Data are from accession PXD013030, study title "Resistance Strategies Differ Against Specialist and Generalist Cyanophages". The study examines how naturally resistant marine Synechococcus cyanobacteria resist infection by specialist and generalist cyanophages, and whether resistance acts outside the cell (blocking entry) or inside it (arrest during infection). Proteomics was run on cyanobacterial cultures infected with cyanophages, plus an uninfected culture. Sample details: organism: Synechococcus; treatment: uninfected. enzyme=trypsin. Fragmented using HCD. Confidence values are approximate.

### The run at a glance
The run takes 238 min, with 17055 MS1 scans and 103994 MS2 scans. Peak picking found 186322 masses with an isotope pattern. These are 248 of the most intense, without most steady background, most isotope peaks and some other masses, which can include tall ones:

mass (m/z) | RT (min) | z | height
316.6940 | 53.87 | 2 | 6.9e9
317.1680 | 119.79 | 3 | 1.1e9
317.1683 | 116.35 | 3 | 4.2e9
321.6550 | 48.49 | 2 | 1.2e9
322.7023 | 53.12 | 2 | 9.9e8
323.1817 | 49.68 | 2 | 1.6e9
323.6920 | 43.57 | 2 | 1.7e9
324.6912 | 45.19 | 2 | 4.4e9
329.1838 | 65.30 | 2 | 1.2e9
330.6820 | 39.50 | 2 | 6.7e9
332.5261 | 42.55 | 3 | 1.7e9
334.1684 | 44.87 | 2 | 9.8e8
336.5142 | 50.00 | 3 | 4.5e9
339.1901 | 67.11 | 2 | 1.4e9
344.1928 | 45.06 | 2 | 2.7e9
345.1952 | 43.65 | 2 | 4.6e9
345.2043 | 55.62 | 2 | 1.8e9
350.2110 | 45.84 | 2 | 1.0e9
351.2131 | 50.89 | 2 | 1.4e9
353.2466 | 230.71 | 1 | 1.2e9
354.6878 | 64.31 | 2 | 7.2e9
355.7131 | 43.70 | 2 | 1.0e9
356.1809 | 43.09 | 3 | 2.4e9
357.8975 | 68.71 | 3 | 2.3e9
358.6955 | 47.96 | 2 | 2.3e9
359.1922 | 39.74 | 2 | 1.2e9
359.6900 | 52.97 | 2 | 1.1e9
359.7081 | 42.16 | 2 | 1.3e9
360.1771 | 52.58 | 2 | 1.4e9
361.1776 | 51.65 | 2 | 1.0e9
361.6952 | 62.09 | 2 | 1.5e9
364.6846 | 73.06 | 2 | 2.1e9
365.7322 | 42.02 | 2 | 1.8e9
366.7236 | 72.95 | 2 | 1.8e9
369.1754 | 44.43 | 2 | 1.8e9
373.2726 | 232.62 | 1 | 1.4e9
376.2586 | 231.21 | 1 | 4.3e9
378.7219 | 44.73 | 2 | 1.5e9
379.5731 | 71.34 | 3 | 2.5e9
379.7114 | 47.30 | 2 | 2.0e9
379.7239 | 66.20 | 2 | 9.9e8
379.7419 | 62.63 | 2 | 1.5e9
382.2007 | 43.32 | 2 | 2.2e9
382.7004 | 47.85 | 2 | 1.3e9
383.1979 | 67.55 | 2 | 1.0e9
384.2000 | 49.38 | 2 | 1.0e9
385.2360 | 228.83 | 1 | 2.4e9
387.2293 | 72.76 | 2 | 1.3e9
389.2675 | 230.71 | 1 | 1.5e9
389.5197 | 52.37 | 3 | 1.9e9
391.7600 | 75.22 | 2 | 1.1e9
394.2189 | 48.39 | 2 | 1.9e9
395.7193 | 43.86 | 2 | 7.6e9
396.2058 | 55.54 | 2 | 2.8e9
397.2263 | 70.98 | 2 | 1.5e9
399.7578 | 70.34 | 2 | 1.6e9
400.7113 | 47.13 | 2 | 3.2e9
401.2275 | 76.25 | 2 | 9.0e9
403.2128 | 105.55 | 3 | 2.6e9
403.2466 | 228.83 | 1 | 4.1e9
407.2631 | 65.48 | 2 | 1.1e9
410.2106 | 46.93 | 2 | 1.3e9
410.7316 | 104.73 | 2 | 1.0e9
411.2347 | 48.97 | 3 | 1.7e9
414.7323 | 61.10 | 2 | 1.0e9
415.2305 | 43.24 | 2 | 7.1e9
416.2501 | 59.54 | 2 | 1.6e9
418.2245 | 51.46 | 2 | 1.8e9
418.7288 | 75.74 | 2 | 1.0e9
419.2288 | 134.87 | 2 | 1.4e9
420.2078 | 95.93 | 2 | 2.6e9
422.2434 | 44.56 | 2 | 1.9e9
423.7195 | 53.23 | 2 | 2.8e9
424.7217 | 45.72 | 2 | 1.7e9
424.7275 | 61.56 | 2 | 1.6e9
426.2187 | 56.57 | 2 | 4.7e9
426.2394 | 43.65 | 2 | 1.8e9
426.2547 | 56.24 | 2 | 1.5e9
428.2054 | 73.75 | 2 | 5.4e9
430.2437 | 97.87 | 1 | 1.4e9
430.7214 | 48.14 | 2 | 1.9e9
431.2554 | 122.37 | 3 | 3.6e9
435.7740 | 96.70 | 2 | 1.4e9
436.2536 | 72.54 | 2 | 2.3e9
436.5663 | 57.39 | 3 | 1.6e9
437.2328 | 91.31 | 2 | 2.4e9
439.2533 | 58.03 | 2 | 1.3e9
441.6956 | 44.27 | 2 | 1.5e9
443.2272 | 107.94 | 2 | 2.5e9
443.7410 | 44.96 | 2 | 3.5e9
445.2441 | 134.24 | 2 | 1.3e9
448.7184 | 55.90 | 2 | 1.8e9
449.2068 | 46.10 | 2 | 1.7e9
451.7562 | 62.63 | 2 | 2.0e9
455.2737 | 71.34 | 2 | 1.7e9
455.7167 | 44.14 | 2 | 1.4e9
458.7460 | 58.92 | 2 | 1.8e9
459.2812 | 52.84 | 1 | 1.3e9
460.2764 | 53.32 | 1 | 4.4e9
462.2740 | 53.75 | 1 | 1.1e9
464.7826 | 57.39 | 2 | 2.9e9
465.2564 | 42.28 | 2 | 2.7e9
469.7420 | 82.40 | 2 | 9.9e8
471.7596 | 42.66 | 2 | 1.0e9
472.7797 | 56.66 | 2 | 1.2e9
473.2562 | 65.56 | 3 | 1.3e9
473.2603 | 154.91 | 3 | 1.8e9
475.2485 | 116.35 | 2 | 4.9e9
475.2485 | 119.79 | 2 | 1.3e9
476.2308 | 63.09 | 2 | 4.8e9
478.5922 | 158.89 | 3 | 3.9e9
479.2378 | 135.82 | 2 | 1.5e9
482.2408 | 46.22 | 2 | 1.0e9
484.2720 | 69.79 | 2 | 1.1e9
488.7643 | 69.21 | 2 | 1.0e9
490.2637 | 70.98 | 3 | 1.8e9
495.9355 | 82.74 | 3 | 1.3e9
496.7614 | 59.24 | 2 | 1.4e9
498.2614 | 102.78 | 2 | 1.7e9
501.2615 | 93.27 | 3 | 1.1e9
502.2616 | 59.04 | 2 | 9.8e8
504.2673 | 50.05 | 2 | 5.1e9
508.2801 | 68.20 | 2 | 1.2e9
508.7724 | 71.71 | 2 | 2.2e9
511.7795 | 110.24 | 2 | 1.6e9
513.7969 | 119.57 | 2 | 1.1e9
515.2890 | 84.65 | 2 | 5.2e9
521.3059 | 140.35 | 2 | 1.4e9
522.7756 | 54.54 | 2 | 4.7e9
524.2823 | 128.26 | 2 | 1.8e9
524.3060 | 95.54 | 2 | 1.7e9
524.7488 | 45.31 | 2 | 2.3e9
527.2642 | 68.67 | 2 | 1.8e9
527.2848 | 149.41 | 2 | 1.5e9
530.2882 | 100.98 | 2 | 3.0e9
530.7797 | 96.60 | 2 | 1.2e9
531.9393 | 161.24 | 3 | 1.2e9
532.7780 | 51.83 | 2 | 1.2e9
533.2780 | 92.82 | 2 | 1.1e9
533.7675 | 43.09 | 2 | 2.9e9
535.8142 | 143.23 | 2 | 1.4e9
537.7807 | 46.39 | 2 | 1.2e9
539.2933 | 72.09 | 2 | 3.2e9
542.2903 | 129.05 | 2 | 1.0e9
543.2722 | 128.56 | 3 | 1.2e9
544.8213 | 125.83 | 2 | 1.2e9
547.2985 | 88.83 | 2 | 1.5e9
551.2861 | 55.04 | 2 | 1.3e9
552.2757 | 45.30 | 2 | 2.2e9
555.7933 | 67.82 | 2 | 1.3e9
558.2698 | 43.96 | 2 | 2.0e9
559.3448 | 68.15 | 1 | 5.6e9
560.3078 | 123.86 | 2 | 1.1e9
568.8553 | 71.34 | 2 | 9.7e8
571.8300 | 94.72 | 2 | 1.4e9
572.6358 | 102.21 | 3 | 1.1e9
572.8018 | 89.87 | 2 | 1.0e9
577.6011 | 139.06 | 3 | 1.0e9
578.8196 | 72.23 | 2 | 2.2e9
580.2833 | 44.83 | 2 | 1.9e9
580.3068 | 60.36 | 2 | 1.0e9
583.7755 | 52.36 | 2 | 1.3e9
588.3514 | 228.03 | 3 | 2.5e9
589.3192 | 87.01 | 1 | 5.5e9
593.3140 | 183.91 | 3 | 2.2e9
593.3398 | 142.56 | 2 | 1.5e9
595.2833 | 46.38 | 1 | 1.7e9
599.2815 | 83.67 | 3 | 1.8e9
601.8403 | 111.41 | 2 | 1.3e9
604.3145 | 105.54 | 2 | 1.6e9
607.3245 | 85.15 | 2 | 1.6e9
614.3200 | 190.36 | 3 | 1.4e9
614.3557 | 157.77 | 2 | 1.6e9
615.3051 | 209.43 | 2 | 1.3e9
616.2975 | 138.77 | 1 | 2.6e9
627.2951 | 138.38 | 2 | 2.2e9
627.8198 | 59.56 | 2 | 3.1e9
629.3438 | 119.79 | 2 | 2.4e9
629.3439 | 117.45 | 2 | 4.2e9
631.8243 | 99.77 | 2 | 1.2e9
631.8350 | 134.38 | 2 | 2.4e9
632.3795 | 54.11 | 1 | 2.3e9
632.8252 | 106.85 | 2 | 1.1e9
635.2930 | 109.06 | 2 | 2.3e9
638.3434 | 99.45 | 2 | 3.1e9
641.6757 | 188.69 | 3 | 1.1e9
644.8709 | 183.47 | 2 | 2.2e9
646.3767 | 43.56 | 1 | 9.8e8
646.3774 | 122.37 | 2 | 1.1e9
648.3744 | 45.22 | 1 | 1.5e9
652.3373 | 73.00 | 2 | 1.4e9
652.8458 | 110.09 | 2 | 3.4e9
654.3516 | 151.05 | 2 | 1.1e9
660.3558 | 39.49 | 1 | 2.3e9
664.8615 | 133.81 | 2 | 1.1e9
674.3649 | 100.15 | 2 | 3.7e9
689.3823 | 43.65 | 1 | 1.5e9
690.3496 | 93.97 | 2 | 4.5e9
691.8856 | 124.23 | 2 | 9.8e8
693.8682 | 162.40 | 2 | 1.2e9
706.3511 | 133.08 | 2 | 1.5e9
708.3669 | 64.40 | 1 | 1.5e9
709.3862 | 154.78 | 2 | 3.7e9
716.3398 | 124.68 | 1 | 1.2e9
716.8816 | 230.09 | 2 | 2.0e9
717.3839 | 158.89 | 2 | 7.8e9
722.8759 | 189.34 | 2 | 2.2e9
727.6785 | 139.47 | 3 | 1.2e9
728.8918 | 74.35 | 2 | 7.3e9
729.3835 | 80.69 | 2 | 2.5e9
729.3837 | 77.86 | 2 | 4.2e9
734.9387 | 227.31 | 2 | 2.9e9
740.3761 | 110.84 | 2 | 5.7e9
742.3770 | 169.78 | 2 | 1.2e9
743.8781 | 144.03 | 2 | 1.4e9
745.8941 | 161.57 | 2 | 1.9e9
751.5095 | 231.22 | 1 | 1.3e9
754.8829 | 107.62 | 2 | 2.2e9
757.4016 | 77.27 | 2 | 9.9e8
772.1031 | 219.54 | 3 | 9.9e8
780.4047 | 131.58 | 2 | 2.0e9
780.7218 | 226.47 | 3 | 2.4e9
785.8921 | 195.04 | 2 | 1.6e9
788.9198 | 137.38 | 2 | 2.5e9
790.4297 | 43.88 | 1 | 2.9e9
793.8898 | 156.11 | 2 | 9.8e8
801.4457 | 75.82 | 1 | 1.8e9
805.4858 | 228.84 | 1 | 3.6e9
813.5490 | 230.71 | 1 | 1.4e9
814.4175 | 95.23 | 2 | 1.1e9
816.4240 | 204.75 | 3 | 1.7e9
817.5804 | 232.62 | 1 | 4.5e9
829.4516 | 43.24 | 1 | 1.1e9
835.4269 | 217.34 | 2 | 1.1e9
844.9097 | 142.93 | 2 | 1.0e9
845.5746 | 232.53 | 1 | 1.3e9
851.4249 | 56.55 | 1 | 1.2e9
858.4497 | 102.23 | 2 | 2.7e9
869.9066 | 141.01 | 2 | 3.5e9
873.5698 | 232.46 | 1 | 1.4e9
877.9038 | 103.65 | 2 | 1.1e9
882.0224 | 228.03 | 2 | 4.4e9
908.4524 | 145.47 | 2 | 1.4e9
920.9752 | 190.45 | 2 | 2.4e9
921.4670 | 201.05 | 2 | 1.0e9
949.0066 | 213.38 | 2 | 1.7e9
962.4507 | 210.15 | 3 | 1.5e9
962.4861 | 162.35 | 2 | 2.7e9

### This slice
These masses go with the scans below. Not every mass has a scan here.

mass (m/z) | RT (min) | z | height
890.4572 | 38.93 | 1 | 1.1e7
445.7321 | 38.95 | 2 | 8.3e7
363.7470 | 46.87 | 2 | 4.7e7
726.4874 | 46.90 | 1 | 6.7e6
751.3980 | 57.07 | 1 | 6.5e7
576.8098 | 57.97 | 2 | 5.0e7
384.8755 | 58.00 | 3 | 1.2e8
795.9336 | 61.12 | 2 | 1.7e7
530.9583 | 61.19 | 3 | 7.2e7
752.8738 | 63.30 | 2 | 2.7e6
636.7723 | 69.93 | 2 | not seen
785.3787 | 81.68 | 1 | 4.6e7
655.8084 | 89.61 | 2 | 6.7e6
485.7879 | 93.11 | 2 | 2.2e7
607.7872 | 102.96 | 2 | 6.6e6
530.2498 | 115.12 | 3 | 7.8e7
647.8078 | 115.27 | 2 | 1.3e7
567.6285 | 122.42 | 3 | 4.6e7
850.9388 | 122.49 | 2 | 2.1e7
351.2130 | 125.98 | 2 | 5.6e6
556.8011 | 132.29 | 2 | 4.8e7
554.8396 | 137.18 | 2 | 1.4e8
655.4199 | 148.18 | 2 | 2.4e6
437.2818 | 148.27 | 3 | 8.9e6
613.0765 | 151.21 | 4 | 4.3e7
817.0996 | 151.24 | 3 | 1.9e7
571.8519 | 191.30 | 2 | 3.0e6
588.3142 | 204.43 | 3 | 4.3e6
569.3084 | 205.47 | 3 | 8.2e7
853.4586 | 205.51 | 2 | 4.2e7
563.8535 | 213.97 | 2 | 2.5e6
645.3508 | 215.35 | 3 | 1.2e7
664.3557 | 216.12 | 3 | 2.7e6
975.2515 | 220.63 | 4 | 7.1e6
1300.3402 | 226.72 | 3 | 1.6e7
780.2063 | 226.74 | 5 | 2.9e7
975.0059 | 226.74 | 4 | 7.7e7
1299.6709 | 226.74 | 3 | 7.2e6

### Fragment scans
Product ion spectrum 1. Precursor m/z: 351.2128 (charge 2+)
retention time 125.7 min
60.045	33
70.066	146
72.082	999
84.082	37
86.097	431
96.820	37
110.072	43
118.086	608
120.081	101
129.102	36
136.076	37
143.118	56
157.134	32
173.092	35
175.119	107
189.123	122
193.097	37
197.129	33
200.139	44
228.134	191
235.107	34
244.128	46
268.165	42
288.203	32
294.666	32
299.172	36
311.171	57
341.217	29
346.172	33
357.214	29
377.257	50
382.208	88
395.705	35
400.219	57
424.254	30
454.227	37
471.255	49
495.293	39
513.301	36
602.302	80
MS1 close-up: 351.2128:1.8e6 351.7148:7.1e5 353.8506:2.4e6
Fragment matches: 72.08 is Imm-V, 118.09 is y1, 86.10 is Imm-L/I, 228.13 is b2, 189.12 is y2, 400.22 is int(NITA), 244.13 is int(TAA), 200.14 is a2, 495.29 is b5-H2O, 513.30 is b5, 173.09 is int(TA), 424.25 is b4-H2O, 341.22 is b3, 357.21 is int(ITAA)
Proposed peptide: INITAAV
Assignment confidence: uncertain, 50%

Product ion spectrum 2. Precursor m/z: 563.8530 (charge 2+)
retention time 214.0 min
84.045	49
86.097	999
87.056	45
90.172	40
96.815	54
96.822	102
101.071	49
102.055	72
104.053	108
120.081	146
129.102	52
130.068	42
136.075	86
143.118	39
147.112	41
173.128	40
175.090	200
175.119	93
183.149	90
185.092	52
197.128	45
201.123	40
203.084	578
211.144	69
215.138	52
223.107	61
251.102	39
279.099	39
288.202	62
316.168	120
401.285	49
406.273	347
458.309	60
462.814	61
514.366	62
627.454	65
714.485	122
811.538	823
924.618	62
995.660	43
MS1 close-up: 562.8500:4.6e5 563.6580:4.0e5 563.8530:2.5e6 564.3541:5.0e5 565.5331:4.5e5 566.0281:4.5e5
Fragment matches: 86.10 is Imm-L/I, 811.54 is y7, 203.08 is b2, 406.27 is y7^2, 175.09 is a2, 714.49 is y6, 316.17 is b3, 104.05 is Imm-M, 175.12 is y1, 183.15 is int(LP-CO), 211.14 is int(LP), 627.45 is y5, 288.20 is y2, 924.62 is y8, 514.37 is y4, 462.81 is y8^2, 185.09 is int(PS), 401.29 is y3, 995.66 is y9, 201.12 is int(SL), 173.13 is int(SL-CO)
Proposed peptide: MALPSLLILR
Assignment confidence: secure, 99%

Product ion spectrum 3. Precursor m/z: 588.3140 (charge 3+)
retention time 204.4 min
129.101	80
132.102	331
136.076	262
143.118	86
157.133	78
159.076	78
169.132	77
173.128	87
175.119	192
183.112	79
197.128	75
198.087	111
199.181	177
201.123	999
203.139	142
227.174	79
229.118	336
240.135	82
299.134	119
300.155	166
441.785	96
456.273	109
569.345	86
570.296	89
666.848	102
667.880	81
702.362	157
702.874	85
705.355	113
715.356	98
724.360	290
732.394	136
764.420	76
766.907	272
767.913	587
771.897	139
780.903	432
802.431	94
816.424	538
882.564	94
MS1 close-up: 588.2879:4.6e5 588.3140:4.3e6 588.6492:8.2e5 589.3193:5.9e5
Fragment matches: 201.12 is a2, 767.91 is y13^2, 816.42 is b14^2, 780.90 is b13^2, 229.12 is b2, 132.10 is y1, 724.36 is b12^2, 199.18 is int(LI-CO), 300.16 is b3, 203.14 is y2, 771.90 is b13-H2O^2, 732.39 is y12^2, 715.36 is b12-H2O^2, 667.88 is y11^2, 227.17 is int(LI)
Proposed peptide: DLAELIEH[+57.0215]RPESLAL
Assignment confidence: outside chance, 25%
Runners-up: DLAELIEHRPE[+57.0215]SLAL - outside chance, 5%; DLAELIE[+57.0215]HRPESLAL - outside chance, 5%

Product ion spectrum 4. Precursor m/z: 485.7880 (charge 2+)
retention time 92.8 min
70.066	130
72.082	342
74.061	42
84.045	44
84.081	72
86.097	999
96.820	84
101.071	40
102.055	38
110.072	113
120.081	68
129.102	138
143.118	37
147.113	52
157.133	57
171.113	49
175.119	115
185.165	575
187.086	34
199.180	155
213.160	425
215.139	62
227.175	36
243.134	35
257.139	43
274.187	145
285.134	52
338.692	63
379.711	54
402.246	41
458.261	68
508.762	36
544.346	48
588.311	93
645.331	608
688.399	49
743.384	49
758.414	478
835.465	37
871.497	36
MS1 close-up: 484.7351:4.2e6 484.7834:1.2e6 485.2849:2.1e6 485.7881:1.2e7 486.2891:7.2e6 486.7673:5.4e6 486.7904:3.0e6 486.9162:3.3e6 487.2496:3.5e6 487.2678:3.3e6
Fragment matches: 86.10 is Imm-L/I, 645.33 is y6, 185.17 is a2, 758.41 is y7, 213.16 is b2, 72.08 is Imm-V, 199.18 is int(LI-CO), 175.12 is y1, 588.31 is y5, 215.14 is int(EI-CO), 379.71 is y7^2, 171.11 is int(IG), 84.05 is Imm-E-H2O, 257.14 is y4-H2O^2, 402.25 is y3, 102.06 is Imm-E, 143.12 is int(IG-CO), 227.18 is int(LI), 871.50 is y8, 243.13 is int(EI)
Proposed peptide: VLIGGEINR
Assignment confidence: secure, 99%

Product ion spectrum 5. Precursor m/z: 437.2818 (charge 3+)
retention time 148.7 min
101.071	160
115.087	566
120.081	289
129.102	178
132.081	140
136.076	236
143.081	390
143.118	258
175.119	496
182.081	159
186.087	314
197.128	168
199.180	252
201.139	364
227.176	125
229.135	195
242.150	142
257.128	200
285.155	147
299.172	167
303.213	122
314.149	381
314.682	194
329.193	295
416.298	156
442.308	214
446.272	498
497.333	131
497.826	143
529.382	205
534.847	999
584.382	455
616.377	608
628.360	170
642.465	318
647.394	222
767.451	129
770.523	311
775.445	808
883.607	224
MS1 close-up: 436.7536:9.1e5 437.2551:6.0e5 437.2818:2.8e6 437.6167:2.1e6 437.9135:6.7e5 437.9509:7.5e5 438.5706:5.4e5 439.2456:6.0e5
Fragment matches: 534.85 is y9^2, 115.09 is a2, 175.12 is y1, 584.38 is y10^2, 143.08 is b2, 642.47 is y5, 186.09 is int(GQ), 770.52 is y6, 199.18 is int(LL-CO), 883.61 is y7, 442.31 is y7^2, 529.38 is y4, 299.17 is b4, 101.07 is Imm-Q, 416.30 is y3, 285.16 is int(VGQ), 497.83 is y8-NH3^2, 242.15 is b3, 227.18 is int(LL), 303.21 is y2
Proposed peptide: AAVGQLQLLIKR
Assignment confidence: secure, 99%

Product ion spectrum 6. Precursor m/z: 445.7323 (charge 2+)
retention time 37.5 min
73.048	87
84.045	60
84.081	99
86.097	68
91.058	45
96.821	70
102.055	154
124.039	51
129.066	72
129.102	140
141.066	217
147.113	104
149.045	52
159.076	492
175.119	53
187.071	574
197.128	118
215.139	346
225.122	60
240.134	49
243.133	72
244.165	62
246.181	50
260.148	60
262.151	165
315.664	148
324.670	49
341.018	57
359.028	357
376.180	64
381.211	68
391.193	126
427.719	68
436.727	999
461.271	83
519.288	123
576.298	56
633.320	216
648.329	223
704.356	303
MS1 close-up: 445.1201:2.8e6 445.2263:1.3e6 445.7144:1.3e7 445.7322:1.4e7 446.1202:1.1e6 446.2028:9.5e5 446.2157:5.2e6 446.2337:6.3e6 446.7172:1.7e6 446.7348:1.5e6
Fragment matches: 436.73 is parent-H2O^2, 215.14 is a2, 648.33 is y5, 262.15 is y2, 102.06 is a1, 315.66 is y5-H2O^2, 391.19 is y3, 519.29 is y4, 84.08 is Imm-K-NH3, 243.13 is b2, 381.21 is y6^2, 86.10 is Imm-L/I, 225.12 is b2-H2O, 84.05 is Imm-E-H2O, 260.15 is y4^2, 175.12 is y1, 324.67 is y5^2
Proposed peptide: EIEKESR
Assignment confidence: secure, 99%

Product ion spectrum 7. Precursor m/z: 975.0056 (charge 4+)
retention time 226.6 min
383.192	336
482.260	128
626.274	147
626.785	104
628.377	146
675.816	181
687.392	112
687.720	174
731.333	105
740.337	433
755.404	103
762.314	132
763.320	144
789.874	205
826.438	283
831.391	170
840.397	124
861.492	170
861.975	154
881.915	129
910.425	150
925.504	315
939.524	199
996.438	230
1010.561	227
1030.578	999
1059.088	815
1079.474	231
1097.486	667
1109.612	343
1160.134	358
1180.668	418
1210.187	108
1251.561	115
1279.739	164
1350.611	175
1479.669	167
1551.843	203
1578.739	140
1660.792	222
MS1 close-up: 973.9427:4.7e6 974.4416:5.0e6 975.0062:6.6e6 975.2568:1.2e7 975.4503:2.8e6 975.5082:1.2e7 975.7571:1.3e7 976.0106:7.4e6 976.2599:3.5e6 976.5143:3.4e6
Fragment matches: 1030.58 is y22^2, 1059.09 is y23^2, 1097.49 is b10, 740.34 is b14^2, 1180.67 is y12, 1160.13 is y25^2, 1109.61 is y24^2, 383.19 is int(PGVE), 925.50 is y20^2, 826.44 is y8, 1079.47 is b10-H2O, 996.44 is b9, 1010.56 is y10, 789.87 is b15^2, 1551.84 is y16, 939.52 is y9, 675.82 is b13^2, 687.72 is y22^3 13C, 831.39 is b16-H2O^2, 1479.67 is b14, 1279.74 is y13, 910.43 is b18-H2O^2, 1578.74 is b15, 881.92 is b17-H2O^2, 482.26 is int(PGVEV), 840.40 is b16^2, 1251.56 is b12, 687.39 is y22^3, 731.33 is b14-H2O^2, 755.40 is y7
Proposed peptide: TPGHPETFETPGVEVTTGPLGAGISNAVGLAIAESHLAAK
Assignment confidence: probable, 90%

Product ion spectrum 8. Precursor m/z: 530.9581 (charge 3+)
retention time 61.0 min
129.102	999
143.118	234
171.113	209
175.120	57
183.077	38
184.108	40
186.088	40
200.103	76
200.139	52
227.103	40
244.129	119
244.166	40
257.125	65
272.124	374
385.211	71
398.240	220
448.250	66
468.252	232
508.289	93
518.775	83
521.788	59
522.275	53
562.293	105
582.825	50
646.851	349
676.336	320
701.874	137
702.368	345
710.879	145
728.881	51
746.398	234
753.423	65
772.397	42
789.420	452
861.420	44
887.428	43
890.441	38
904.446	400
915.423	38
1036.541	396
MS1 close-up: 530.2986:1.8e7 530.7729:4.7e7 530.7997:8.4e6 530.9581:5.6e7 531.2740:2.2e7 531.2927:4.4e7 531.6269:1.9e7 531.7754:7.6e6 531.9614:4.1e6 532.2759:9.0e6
Fragment matches: 129.10 is y1-H2O, 1036.54 is y11, 646.85 is y14^2, 702.37 is y15-NH3^2, 143.12 is a2, 746.40 is y16^2, 398.24 is y4, 171.11 is b2, 710.88 is y15^2, 701.87 is y15-H2O^2, 518.78 is y11^2, 257.13 is int(AQG), 753.42 is y8, 582.83 is y12^2, 244.17 is y2
Proposed peptide: VAQGAKPGEGGQLPGPK
Assignment confidence: secure, 99%

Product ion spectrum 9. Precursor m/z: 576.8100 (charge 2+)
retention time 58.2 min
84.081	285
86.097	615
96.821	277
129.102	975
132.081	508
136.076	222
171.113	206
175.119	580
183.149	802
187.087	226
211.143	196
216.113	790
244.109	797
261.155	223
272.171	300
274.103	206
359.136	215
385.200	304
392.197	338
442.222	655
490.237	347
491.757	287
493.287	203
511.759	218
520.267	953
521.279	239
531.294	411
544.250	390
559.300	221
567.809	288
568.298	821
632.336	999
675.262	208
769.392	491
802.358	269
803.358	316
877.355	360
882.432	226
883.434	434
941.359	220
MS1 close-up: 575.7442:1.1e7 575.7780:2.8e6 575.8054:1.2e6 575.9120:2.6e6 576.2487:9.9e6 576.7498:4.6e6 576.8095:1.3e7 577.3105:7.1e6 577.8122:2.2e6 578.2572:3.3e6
Fragment matches: 632.34 is y6, 520.27 is y10^2, 568.30 is parent-NH3^2, 442.22 is y8^2, 86.10 is Imm-L/I, 175.12 is y1, 769.39 is y7, 883.43 is y8, 385.20 is y7^2, 567.81 is parent-H2O^2, 491.76 is y9^2, 521.28 is b5, 511.76 is y10-NH3^2, 171.11 is b2, 493.29 is a5
Proposed peptide: IGVNHGSLAER
Assignment confidence: secure, 99%

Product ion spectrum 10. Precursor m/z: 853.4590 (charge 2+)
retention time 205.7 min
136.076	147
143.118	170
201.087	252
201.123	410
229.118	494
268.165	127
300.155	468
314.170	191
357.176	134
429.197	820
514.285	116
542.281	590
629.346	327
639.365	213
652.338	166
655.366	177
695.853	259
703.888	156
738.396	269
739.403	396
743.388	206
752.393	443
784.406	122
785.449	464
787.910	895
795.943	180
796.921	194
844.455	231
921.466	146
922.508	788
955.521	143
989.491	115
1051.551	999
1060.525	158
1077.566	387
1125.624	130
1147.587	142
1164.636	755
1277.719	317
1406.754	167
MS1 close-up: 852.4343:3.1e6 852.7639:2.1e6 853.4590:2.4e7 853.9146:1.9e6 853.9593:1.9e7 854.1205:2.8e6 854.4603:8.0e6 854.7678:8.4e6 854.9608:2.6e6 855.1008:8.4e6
Fragment matches: 1051.55 is y9, 787.91 is b14^2, 429.20 is b4, 922.51 is y8, 1164.64 is y10, 542.28 is b5, 229.12 is b2, 300.16 is b3, 785.45 is y7, 752.39 is b13^2, 201.12 is a2, 739.40 is y13^2, 1077.57 is b9, 629.35 is y6, 1277.72 is y11, 695.85 is b12^2, 201.09 is int(AE), 844.46 is parent-H2O^2, 639.37 is y11^2, 743.39 is b13-H2O^2, 314.17 is int(LAE), 795.94 is y14^2, 655.37 is b6, 1406.75 is y12, 652.34 is b11^2, 703.89 is y12^2, 921.47 is b8, 784.41 is b7, 514.29 is y5-H2O
Proposed peptide: DLAELIEHRPESLAL
Assignment confidence: secure, 99%

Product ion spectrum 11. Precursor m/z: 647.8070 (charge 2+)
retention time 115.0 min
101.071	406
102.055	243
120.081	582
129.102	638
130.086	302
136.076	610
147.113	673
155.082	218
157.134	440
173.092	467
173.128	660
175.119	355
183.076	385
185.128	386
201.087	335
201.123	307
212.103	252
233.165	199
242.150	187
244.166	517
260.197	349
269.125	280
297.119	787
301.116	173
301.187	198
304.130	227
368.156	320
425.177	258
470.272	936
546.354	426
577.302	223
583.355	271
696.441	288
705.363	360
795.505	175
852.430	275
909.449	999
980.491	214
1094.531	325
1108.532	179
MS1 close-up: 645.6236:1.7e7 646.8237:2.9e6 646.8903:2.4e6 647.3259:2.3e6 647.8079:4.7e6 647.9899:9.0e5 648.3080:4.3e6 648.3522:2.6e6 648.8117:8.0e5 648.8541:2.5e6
Fragment matches: 909.45 is y8, 297.12 is b4-H2O, 147.11 is y1, 129.10 is y1-H2O, 120.08 is Imm-F, 173.09 is a2, 101.07 is Imm-Q, 183.08 is b2-H2O, 705.36 is y6, 260.20 is y2, 201.09 is b2, 1094.53 is y11, 368.16 is b5-H2O, 130.09 is y1-NH3, 852.43 is y7, 425.18 is b6-H2O, 102.06 is a1, 577.30 is y5, 980.49 is y9
Proposed peptide: EAGGAGFQDAMLK
Assignment confidence: secure, 99%

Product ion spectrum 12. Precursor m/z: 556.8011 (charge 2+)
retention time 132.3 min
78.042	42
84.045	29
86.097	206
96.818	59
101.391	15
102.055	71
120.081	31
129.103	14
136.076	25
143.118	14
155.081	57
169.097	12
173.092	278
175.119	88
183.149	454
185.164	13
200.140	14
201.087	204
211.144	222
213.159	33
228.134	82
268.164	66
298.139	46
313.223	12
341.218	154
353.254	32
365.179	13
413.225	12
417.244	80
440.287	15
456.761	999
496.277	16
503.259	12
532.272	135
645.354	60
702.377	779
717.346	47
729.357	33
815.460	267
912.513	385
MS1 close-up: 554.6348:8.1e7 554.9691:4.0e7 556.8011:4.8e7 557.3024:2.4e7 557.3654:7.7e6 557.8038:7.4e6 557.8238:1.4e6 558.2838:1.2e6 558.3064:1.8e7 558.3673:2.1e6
Fragment matches: 456.76 is y8^2, 702.38 is y6, 183.15 is int(PL-CO), 912.51 is y8, 173.09 is a2, 815.46 is y7, 211.14 is int(PL), 86.10 is Imm-L/I, 201.09 is b2, 532.27 is y4, 175.12 is y1, 417.24 is y3, 102.06 is Imm-E, 268.16 is int(PLG), 645.35 is y5, 298.14 is b3, 84.05 is Imm-E-H2O, 496.28 is int(PLGID)
Proposed peptide: AEPLGIDLER
Assignment confidence: secure, 99%

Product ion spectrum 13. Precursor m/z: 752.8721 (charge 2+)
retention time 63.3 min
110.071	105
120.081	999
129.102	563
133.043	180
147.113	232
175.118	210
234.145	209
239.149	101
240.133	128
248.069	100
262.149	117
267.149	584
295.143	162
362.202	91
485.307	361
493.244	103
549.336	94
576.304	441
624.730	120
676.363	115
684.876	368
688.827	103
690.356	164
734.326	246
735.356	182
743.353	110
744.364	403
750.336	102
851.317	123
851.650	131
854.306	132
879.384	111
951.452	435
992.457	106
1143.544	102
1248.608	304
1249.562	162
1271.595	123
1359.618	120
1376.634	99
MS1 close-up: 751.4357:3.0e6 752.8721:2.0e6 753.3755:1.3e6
Fragment matches: 129.10 is y1-H2O, 744.36 is parent-NH3^2, 147.11 is y1, 234.15 is y2, 240.13 is b2-NH3, 1271.60 is b11, 1359.62 is y12-NH3, 879.38 is y7, 992.46 is y8, 493.24 is y4, 688.83 is y12^2, 750.34 is y6, 1143.54 is b10, 239.15 is b2-H2O, 1376.63 is y12, 362.20 is y3
Proposed peptide: KQGAQLEQEMQSK
Assignment confidence: secure, 99%

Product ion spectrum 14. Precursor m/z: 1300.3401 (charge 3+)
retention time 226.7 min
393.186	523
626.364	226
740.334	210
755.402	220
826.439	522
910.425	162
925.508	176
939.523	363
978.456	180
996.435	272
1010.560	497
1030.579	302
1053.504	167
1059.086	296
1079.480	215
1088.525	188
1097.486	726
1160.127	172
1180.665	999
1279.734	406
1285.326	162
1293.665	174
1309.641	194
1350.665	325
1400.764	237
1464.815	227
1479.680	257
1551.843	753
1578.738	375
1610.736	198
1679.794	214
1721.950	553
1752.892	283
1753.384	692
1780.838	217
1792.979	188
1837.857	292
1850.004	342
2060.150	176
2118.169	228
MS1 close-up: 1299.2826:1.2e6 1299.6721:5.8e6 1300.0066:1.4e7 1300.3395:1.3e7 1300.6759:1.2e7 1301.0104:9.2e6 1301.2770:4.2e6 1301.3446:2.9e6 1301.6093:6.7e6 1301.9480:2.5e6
Fragment matches: 1180.67 is y12, 1551.84 is y16, 1097.49 is b10, 1753.38 is y36^2 13C, 1721.95 is y18, 393.19 is b4, 826.44 is y8, 1010.56 is y10, 1279.73 is y13, 1578.74 is b15, 939.52 is y9, 1850.00 is y20, 1350.67 is b28-NH3^2, 1030.58 is y22^2, 1059.09 is y23^2, 1837.86 is b18, 1752.89 is y36^2, 996.44 is b9, 1479.68 is b14, 1400.76 is y30^2, 1464.82 is y15, 626.36 is y6, 755.40 is y7, 1780.84 is b17, 1079.48 is b10-H2O, 1679.79 is b16, 740.33 is b14^2, 1309.64 is b27^2, 1792.98 is y19, 1088.53 is b22^2, 925.51 is y20^2, 2060.15 is y22, 1293.67 is parent-H2O^3, 1160.13 is y25^2, 910.43 is b18-H2O^2
Proposed peptide: TPGHPETFETPGVEVTTGPLGAGISNAVGLAIAESHLAAK at M+2
Assignment confidence: secure, 99%

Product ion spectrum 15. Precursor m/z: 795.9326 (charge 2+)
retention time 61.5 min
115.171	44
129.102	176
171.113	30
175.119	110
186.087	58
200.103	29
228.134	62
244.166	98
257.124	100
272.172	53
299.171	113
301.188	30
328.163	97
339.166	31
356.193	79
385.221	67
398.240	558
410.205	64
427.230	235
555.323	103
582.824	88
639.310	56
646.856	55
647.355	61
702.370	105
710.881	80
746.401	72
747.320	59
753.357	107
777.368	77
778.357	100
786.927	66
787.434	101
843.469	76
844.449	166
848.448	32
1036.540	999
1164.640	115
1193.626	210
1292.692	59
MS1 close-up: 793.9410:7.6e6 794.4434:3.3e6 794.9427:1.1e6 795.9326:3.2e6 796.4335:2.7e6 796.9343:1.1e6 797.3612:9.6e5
The same neutral mass as scan 8, at another charge and at about the same time. Shared peaks include scan 8's b2, y2, y4, y11, y12^2, y14^2, y15^2 and y16^2.
Fragment matches: 1036.54 is y11, 398.24 is y4, 427.23 is b5, 1193.63 is b13, 129.10 is y1-H2O, 1164.64 is y12, 299.17 is b3, 702.37 is y15-NH3^2, 555.32 is b6, 787.43 is parent-H2O^2 13C, 257.12 is int(AQG), 244.17 is y2, 328.16 is int(AQGA), 582.82 is y12^2, 710.88 is y15^2, 356.19 is b4, 746.40 is y16^2, 385.22 is int(QGAK), 786.93 is parent-H2O^2, 410.21 is b5-NH3, 647.36 is y14^2 13C, 1292.69 is y14, 186.09 is int(QG), 646.86 is y14^2, 339.17 is b4-NH3, 171.11 is b2, 301.19 is y3, 200.10 is int(AQ)
Proposed peptide: VAQGAKPGEGGQLPGPK
Assignment confidence: secure, 99%

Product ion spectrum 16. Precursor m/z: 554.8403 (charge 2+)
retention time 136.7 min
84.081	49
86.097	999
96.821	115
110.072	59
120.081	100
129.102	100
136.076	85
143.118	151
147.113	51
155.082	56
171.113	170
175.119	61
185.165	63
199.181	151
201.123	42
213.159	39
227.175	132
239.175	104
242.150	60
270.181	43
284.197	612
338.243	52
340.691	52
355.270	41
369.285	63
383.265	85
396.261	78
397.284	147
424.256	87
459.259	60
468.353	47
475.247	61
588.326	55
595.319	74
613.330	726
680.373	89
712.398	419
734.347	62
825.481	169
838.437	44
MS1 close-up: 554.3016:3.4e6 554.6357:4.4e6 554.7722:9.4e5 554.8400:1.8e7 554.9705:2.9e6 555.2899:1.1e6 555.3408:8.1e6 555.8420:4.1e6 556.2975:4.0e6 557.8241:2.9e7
Fragment matches: 86.10 is Imm-L/I, 613.33 is y7, 284.20 is b3, 712.40 is y8, 171.11 is b2, 825.48 is y9, 143.12 is a2, 199.18 is int(LL-CO), 397.28 is b4, 227.18 is int(LL), 129.10 is y1-H2O, 383.27 is int(LLVG), 595.32 is y7-H2O, 369.29 is a4, 185.17 is int(LV-CO), 459.26 is y5, 155.08 is int(GP), 147.11 is y1, 84.08 is Imm-K-NH3, 270.18 is int(LVG), 213.16 is int(LV)
Proposed peptide: GLLLVGPPGTGK
Assignment confidence: secure, 99%

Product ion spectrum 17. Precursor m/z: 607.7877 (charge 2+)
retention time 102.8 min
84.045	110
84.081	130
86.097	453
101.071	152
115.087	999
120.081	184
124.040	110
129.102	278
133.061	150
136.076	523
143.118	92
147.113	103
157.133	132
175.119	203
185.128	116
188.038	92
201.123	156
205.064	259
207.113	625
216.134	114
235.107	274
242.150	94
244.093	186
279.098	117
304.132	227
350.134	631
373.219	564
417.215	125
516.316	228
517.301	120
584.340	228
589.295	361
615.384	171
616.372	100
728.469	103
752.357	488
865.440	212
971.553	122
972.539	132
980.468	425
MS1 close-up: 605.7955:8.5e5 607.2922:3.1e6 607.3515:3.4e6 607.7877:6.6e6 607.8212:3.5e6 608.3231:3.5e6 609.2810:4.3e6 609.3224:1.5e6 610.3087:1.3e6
Fragment matches: 350.13 is b3, 207.11 is a2, 373.22 is y3, 136.08 is Imm-Y, 752.36 is y6, 86.10 is Imm-L/I, 980.47 is y8, 589.30 is y5, 235.11 is b2, 865.44 is y7, 175.12 is y1, 279.10 is int(YD)
Proposed peptide: AYDLYTDPTR
Assignment confidence: secure, 99%

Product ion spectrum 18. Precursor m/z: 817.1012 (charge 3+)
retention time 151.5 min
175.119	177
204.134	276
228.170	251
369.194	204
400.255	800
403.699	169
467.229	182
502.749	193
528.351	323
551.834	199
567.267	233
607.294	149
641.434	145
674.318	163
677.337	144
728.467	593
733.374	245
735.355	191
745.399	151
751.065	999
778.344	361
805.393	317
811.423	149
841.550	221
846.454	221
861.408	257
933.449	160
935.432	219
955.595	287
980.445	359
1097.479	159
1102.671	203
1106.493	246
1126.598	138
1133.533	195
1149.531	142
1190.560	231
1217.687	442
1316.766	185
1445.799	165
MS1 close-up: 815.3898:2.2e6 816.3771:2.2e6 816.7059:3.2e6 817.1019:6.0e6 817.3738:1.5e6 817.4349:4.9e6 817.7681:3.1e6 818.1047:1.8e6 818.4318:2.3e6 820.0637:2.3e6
Fragment matches: 751.07 is y21^3, 400.26 is y4, 728.47 is y7, 1217.69 is y11, 528.35 is y5, 805.39 is b8, 955.60 is y9, 204.13 is y2, 861.41 is b16^2, 567.27 is b11^2, 841.55 is y8, 1102.67 is y10, 551.83 is y10^2, 1133.53 is b11, 502.75 is b10^2, 1316.77 is y12, 467.23 is b9^2, 1445.80 is y13, 674.32 is b13^2, 933.45 is b9, 811.42 is parent-NH3^3, 641.43 is y6, 677.34 is b7
Proposed peptide: TPHGVNAQQAEVDFNLSIKPVGK
Assignment confidence: secure, 99%

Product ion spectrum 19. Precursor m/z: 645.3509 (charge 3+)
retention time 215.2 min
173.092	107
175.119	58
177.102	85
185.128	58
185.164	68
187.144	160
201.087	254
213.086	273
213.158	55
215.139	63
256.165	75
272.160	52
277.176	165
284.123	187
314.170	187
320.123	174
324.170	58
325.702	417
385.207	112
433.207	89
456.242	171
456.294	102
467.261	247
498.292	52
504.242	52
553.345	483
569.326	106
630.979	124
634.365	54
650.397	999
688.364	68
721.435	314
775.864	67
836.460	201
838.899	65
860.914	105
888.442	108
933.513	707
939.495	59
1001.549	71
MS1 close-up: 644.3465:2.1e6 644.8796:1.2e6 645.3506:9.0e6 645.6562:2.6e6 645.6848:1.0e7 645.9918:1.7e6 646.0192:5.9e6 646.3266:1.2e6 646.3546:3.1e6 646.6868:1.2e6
Fragment matches: 650.40 is y6, 933.51 is y9, 553.35 is y5, 325.70 is y6^2, 721.44 is y7, 213.09 is int(PD), 201.09 is b2, 467.26 is y9^2, 836.46 is y8, 284.12 is int(PDA), 314.17 is b3, 320.12 is int(GFD), 456.24 is b5, 277.18 is y5^2, 385.21 is b4, 888.44 is b9, 173.09 is a2, 569.33 is b6, 456.29 is y4, 433.21 is int(LGFD), 256.17 is int(LAA), 185.13 is int(LA), 175.12 is y1
Proposed peptide: AELAALGFDLPDAPPPLAR
Assignment confidence: secure, 99%

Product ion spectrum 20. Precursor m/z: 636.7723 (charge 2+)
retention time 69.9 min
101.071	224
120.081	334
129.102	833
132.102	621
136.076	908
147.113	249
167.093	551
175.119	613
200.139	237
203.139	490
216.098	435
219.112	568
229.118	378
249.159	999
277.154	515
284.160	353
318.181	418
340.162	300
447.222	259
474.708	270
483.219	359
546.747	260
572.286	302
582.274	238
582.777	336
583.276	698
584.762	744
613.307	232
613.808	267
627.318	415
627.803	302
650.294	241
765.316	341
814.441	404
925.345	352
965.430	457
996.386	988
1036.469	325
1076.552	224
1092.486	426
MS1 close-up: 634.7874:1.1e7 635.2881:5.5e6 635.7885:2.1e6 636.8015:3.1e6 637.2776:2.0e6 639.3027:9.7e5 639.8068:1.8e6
Fragment matches: 249.16 is a2, 996.39 is y8, 136.08 is Imm-Y, 175.12 is y1, 277.15 is b2, 925.35 is y7, 765.32 is y6, 650.29 is y5, 101.07 is Imm-Q
Proposed peptide: YLAC[+57.0215]DSEMQR
Assignment confidence: secure, 99%

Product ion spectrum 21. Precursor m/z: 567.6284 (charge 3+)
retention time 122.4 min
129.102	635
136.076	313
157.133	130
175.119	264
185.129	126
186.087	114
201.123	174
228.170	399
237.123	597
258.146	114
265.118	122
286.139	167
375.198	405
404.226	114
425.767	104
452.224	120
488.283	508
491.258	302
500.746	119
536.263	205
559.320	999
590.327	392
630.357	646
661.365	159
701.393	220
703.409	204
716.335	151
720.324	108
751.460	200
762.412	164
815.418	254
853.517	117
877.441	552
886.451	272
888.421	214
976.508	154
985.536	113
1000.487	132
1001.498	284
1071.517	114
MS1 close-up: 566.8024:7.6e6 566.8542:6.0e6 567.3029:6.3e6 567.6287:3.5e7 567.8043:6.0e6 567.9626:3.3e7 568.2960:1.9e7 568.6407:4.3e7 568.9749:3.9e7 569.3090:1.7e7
Fragment matches: 559.32 is y5, 630.36 is y6, 237.12 is a2, 488.28 is y4, 375.20 is y3, 136.08 is Imm-Y, 175.12 is y1, 701.39 is y7, 536.26 is b10^2, 716.34 is b6, 1000.49 is b9, 157.13 is int(AL-CO), 185.13 is int(AL), 265.12 is b2, 452.22 is int(SQHV), 500.75 is b9^2, 1071.52 is b10, 186.09 is int(AN), 985.54 is y10
Proposed peptide: TYSQHVVANAAALAER
Assignment confidence: secure, 99%

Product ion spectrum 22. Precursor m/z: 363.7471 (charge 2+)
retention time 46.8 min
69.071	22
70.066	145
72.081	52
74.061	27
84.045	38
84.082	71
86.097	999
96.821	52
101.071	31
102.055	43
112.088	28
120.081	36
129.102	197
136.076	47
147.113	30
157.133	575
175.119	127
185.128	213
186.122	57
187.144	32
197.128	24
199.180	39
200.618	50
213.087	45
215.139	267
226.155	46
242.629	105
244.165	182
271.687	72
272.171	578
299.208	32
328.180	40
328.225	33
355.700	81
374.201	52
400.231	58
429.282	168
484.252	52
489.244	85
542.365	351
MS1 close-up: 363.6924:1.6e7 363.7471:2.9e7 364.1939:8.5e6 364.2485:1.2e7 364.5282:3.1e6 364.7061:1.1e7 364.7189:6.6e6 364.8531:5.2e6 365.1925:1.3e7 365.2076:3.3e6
Fragment matches: 86.10 is Imm-L/I, 157.13 is a2, 542.37 is y5, 185.13 is b2, 129.10 is y1-H2O, 244.17 is y2, 429.28 is y4, 70.07 is Imm-P, 271.69 is y5^2, 84.08 is Imm-K-NH3, 186.12 is int(GK), 226.16 is y2-H2O, 328.23 is y6^2, 299.21 is int(LGK), 147.11 is y1
Proposed peptide: ALLGKPK
Assignment confidence: secure, 98%

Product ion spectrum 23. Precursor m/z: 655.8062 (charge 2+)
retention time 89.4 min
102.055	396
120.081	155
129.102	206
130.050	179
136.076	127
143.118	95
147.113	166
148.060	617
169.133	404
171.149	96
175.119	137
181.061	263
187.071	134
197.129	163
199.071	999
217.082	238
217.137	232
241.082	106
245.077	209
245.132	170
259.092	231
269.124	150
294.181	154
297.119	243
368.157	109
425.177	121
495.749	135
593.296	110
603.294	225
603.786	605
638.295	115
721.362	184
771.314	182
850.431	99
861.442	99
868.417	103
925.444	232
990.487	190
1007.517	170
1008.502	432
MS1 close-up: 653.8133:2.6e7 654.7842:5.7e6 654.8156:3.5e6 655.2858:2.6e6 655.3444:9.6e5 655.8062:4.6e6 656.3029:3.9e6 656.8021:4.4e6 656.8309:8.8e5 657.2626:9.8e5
Compared with scan 11, this peptide measures about 16.00 Da heavier. The peaks in common include scan 11's y1. Moved by the same mass: that scan's y5 to 593.30, y6 to 721.36, y7 to 868.42, y8 to 925.44.
Fragment matches: 102.06 is a1, 297.12 is b4-H2O, 925.44 is y8, 129.10 is y1-H2O, 721.36 is y6, 147.11 is y1, 120.08 is Imm-F, 425.18 is b6-H2O, 593.30 is y5, 368.16 is b5-H2O, 868.42 is y7, 861.44 is y8-CH4SO
Proposed peptide: EAGGAGFQDAM[+15.9949]LK
Assignment confidence: probable, 90%

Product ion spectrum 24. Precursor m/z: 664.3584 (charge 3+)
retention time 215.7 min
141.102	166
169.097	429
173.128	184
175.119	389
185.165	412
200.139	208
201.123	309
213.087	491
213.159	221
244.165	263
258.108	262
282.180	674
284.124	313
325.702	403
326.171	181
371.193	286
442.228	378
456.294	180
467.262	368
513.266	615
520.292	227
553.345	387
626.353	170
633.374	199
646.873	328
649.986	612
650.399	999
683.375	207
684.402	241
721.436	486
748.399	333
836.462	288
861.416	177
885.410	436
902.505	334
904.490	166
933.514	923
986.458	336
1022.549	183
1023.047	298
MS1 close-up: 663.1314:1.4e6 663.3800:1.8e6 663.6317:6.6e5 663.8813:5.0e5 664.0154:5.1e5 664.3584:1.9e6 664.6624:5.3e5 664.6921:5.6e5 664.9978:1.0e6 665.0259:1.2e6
Compared with scan 19, this peptide measures about 57.02 Da heavier. The peaks in common include that scan's y4, y5, y6, y6^2, y7, y8, y9 and y9^2. Moved by the same mass: that scan's b2 to 258.11, b3 to 371.19, b4 to 442.23, b5 to 513.27, b6 to 626.35.
Fragment matches: 650.40 is y6, 933.51 is y9, 282.18 is int(PLA), 513.27 is b5, 213.09 is int(PD), 721.44 is y7, 169.10 is int(AP), 325.70 is y6^2, 175.12 is y1, 553.35 is y5, 442.23 is b4, 467.26 is y9^2, 284.12 is int(PDA), 836.46 is y8, 371.19 is b3, 258.11 is b2, 683.38 is b7, 633.37 is y6-NH3, 326.17 is int(DLP), 456.29 is y4, 626.35 is b6, 141.10 is int(AP-CO)
Proposed peptide: [+57.0215]-AELAALGFDLPDAPPPLAR
Assignment confidence: favoured, 70%

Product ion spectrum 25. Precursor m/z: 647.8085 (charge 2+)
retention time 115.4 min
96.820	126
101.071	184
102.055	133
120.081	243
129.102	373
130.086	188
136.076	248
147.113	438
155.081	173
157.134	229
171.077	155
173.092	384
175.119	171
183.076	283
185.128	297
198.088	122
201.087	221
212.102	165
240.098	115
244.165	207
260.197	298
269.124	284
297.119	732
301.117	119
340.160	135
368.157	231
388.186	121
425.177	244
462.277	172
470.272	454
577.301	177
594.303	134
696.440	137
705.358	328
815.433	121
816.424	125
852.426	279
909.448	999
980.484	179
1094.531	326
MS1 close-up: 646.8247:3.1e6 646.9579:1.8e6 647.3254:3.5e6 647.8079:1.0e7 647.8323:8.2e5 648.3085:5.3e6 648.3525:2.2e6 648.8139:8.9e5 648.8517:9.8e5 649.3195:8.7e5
The same precursor as scan 11 and at about the same time. Recurring here: that scan's y1, y2, y5, y6, y7, y8, y9 and y11.
Fragment matches: 909.45 is y8, 297.12 is b4-H2O, 147.11 is y1, 173.09 is a2, 129.10 is y1-H2O, 705.36 is y6, 1094.53 is y11, 260.20 is y2, 183.08 is b2-H2O, 852.43 is y7, 425.18 is b6-H2O, 120.08 is Imm-F, 368.16 is b5-H2O, 201.09 is b2, 130.09 is y1-NH3, 101.07 is Imm-Q, 980.48 is y9, 577.30 is y5, 462.28 is y4, 102.06 is a1, 240.10 is b3-H2O
Proposed peptide: EAGGAGFQDAMLK
Assignment confidence: secure, 99%

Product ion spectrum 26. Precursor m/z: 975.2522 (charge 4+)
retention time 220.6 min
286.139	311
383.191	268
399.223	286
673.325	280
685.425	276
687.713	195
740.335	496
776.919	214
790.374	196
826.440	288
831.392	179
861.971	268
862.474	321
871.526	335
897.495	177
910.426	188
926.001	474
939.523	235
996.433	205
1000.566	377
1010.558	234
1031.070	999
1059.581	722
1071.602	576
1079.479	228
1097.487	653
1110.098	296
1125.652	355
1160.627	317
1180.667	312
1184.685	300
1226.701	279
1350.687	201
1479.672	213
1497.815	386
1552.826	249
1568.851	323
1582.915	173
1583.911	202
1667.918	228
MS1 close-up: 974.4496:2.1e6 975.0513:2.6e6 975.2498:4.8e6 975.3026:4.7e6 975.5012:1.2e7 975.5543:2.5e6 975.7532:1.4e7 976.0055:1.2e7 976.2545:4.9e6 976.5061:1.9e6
Against scan 7, the neutral mass is about 0.99 Da heavier. Recurring here: that scan's b9, b10, b14, b14^2, y8, y9, y10 and y12. Moved by the same mass, divided by the ion's charge: scan 7's y16 to 1552.83, y20^2 to 926.00, y22^2 to 1031.07, y22^3 to 687.71, y23^2 to 1059.58.
Fragment matches: 1031.07 is y22^2, 1059.58 is y23^2, 1097.49 is b10, 740.34 is b14^2, 926.00 is y20^2, 862.47 is y18^2 13C, 1160.63 is y25^2, 1180.67 is y12, 286.14 is int(GVE), 1110.10 is y24^2, 826.44 is y8, 861.97 is y18^2, 383.19 is int(PGVE), 1552.83 is y16, 939.52 is y9, 1010.56 is y10, 1079.48 is b10-H2O, 776.92 is y16^2, 1479.67 is b14, 996.43 is b9, 687.71 is y22^3, 910.43 is b18-H2O^2, 831.39 is b16-H2O^2, 897.50 is y19^2
Proposed peptide: TPGHPETFETPGVEVTTGPLGAGISN[+0.9840]AVGLAIAESHLAAK
Assignment confidence: probable, 85%

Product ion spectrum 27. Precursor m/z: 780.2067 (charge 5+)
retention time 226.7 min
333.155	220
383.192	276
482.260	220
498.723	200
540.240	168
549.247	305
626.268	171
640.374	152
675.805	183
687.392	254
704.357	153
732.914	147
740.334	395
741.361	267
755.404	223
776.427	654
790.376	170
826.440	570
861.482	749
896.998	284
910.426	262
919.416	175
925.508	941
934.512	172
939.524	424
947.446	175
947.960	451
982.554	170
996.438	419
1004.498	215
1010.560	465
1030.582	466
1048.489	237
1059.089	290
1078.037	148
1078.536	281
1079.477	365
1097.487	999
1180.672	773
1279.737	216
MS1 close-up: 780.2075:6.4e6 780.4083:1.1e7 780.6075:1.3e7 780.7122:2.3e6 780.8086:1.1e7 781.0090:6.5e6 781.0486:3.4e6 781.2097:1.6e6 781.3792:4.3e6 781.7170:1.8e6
Same neutral mass as scan 7, in a different charge state and at about the same time. Shared peaks include that scan's y9, y10, y12, y13, y20^2, y22^2, y22^3 and y23^2.
Fragment matches: 1097.49 is b10, 925.51 is y20^2, 1180.67 is y12, 861.48 is y18^2, 776.43 is y16^2, 826.44 is y8, 1030.58 is y22^2, 1010.56 is y10, 939.52 is y9, 996.44 is b9, 740.33 is b14^2, 1079.48 is b10-H2O, 549.25 is b10^2, 1059.09 is y23^2, 897.00 is y19^2, 383.19 is int(PGVE), 910.43 is b18-H2O^2, 687.39 is y22^3, 755.40 is y7, 482.26 is int(PGVEV), 1279.74 is y13, 498.72 is b9^2, 540.24 is b10-H2O^2, 640.37 is y13^2, 732.91 is y15^2
Proposed peptide: TPGHPETFETPGVEVTTGPLGAGISNAVGLAIAESHLAAK
Assignment confidence: probable, 90%

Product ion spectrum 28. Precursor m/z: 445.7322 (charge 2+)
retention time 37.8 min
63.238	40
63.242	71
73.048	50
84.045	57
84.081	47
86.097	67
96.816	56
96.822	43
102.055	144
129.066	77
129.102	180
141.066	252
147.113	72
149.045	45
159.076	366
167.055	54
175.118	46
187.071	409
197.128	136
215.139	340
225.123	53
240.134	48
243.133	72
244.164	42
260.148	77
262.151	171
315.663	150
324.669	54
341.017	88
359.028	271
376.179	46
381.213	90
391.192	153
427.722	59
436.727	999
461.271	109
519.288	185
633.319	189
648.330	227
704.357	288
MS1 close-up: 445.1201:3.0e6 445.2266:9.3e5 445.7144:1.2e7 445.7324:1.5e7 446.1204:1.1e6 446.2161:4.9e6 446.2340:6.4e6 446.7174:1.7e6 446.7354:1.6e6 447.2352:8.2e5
The same precursor as scan 6 and at about the same time. Shared peaks include that scan's y1, y2, y3, y4, y4^2, y5, y5^2 and y6^2.
Fragment matches: 436.73 is parent-H2O^2, 215.14 is a2, 648.33 is y5, 519.29 is y4, 262.15 is y2, 391.19 is y3, 315.66 is y5-H2O^2, 102.06 is a1, 381.21 is y6^2, 260.15 is y4^2, 243.13 is b2, 86.10 is Imm-L/I, 84.05 is Imm-E-H2O, 324.67 is y5^2, 225.12 is b2-H2O, 84.08 is Imm-K-NH3, 175.12 is y1
Proposed peptide: EIEKESR
Assignment confidence: secure, 99%

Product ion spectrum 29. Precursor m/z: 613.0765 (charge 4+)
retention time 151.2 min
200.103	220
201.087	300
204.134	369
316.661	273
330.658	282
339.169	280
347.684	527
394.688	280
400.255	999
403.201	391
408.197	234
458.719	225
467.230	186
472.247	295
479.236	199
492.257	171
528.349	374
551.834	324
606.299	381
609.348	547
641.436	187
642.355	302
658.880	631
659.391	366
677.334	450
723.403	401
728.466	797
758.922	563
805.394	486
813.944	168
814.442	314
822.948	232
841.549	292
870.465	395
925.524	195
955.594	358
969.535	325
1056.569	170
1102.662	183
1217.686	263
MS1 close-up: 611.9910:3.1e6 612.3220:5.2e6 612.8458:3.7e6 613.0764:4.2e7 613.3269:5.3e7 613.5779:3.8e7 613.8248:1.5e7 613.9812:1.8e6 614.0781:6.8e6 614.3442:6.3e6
Same neutral mass as scan 18, in a different charge state and at about the same time. Shared peaks include scan 18's y5, y6, y7, y8, y9, y10, y10^2 and y11.
Fragment matches: 400.26 is y4, 728.47 is y7, 658.88 is y12^2, 758.92 is y14^2, 609.35 is y11^2, 805.39 is b8, 677.33 is b7, 723.40 is y13^2, 403.20 is b8^2, 606.30 is b6, 528.35 is y5, 204.13 is y2, 955.59 is y9, 551.83 is y10^2, 814.44 is y15-NH3^2, 201.09 is int(AE), 841.55 is y8, 330.66 is b7-NH3^2, 339.17 is b7^2, 394.69 is b8-NH3^2, 1217.69 is y11, 408.20 is int(HGVN), 822.95 is y15^2, 458.72 is b9-NH3^2, 200.10 is int(AQ), 641.44 is y6, 467.23 is b9^2, 1102.66 is y10, 492.26 is b5, 813.94 is y15-H2O^2
Proposed peptide: TPHGVNAQQAEVDFNLSIKPVGK
Assignment confidence: secure, 99%

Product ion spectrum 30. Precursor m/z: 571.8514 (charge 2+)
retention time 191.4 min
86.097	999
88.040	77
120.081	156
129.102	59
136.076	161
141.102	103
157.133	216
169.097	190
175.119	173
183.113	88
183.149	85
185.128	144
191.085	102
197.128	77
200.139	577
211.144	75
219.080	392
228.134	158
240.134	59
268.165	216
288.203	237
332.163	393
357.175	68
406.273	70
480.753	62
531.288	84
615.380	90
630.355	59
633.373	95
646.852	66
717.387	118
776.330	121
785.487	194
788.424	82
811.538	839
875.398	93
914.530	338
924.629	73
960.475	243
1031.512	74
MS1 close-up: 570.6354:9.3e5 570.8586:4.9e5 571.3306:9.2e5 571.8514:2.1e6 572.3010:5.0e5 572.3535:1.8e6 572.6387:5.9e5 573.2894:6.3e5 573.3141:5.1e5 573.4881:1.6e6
Relative to scan 2, the neutral mass is about 16.00 Da heavier. The peaks in common include that scan's y1, y2, y7, y7^2 and y8. Moved by the same mass: scan 2's b2 to 219.08, b3 to 332.16.
Fragment matches: 86.10 is Imm-L/I, 811.54 is y7, 332.16 is b3, 219.08 is b2, 288.20 is y2, 268.17 is b3-CH4SO, 157.13 is int(AL-CO), 175.12 is y1, 185.13 is int(AL), 191.09 is a2, 183.15 is int(LP-CO), 211.14 is int(LP), 924.63 is y8, 406.27 is y7^2
Proposed peptide: M[+15.9949]ALPSLLILR
Assignment confidence: uncertain, 55%

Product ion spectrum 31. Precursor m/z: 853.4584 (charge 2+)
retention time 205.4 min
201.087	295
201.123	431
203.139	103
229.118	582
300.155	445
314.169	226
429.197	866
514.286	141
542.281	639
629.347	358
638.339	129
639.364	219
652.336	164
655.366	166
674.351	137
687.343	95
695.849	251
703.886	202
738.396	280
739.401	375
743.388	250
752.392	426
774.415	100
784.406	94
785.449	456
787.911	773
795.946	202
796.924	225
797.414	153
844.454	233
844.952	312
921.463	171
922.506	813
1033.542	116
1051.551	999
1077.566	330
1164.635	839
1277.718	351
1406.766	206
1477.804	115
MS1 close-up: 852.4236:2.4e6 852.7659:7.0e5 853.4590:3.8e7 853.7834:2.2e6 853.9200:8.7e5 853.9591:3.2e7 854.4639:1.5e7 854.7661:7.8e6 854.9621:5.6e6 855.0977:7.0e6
The same precursor as scan 10 and at about the same time. Shared peaks include scan 10's y9, y10, y11, y11^2, y12, y12^2, y13^2 and y14^2.
Fragment matches: 1051.55 is y9, 429.20 is b4, 1164.64 is y10, 922.51 is y8, 787.91 is b14^2, 542.28 is b5, 229.12 is b2, 785.45 is y7, 300.16 is b3, 201.12 is a2, 752.39 is b13^2, 739.40 is y13^2, 629.35 is y6, 1277.72 is y11, 1077.57 is b9, 844.95 is parent-NH3^2, 201.09 is int(AE), 695.85 is b12^2, 743.39 is b13-H2O^2, 844.45 is parent-H2O^2, 314.17 is int(LAE), 639.36 is y11^2, 1406.77 is y12, 795.95 is y14^2, 703.89 is y12^2, 921.46 is b8, 655.37 is b6, 652.34 is b11^2, 514.29 is y5-H2O, 1033.54 is y9-H2O, 1477.80 is y13, 203.14 is y2, 687.34 is b12-NH3^2, 784.41 is b7
Proposed peptide: DLAELIEHRPESLAL
Assignment confidence: secure, 99%

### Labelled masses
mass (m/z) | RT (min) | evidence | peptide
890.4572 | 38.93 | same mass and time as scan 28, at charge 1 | EIEKESR
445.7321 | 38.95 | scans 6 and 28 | EIEKESR
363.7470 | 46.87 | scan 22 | ALLGKPK
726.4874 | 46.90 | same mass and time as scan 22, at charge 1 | ALLGKPK
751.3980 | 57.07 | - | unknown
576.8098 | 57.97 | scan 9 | IGVNHGSLAER
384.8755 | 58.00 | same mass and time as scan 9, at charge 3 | IGVNHGSLAER
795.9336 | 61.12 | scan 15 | VAQGAKPGEGGQLPGPK
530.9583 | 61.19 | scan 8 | VAQGAKPGEGGQLPGPK
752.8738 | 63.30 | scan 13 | KQGAQLEQEMQSK
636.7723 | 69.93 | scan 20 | YLAC[+57.0215]DSEMQR
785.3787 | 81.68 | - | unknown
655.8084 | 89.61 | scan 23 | EAGGAGFQDAM[+15.9949]LK
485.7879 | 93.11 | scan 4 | VLIGGEINR
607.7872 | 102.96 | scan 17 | AYDLYTDPTR
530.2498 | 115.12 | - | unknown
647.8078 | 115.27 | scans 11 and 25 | EAGGAGFQDAMLK
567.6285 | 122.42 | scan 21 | TYSQHVVANAAALAER
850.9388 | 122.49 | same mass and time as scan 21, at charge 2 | TYSQHVVANAAALAER
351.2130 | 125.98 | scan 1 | INITAAV (only a guess)
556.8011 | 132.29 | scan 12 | AEPLGIDLER
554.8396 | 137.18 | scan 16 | GLLLVGPPGTGK
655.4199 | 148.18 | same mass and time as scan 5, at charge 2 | AAVGQLQLLIKR
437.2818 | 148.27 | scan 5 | AAVGQLQLLIKR
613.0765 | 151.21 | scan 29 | TPHGVNAQQAEVDFNLSIKPVGK
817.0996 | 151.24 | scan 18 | TPHGVNAQQAEVDFNLSIKPVGK
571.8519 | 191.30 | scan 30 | M[+15.9949]ALPSLLILR (uncertain)
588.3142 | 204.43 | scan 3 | DLAELIEH[+57.0215]RPESLAL (only a guess)
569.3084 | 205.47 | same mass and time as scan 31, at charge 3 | DLAELIEHRPESLAL
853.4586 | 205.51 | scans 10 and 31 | DLAELIEHRPESLAL
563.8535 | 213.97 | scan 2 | MALPSLLILR
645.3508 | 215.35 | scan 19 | AELAALGFDLPDAPPPLAR
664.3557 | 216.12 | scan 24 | [+57.0215]-AELAALGFDLPDAPPPLAR (uncertain)
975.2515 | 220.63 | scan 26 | TPGHPETFETPGVEVTTGPLGAGISN[+0.9840]AVGLAIAESHLAAK
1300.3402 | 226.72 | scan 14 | TPGHPETFETPGVEVTTGPLGAGISNAVGLAIAESHLAAK at M+2
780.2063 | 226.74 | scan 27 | TPGHPETFETPGVEVTTGPLGAGISNAVGLAIAESHLAAK
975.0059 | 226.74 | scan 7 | TPGHPETFETPGVEVTTGPLGAGISNAVGLAIAESHLAAK
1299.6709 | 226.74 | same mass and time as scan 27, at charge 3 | TPGHPETFETPGVEVTTGPLGAGISNAVGLAIAESHLAAK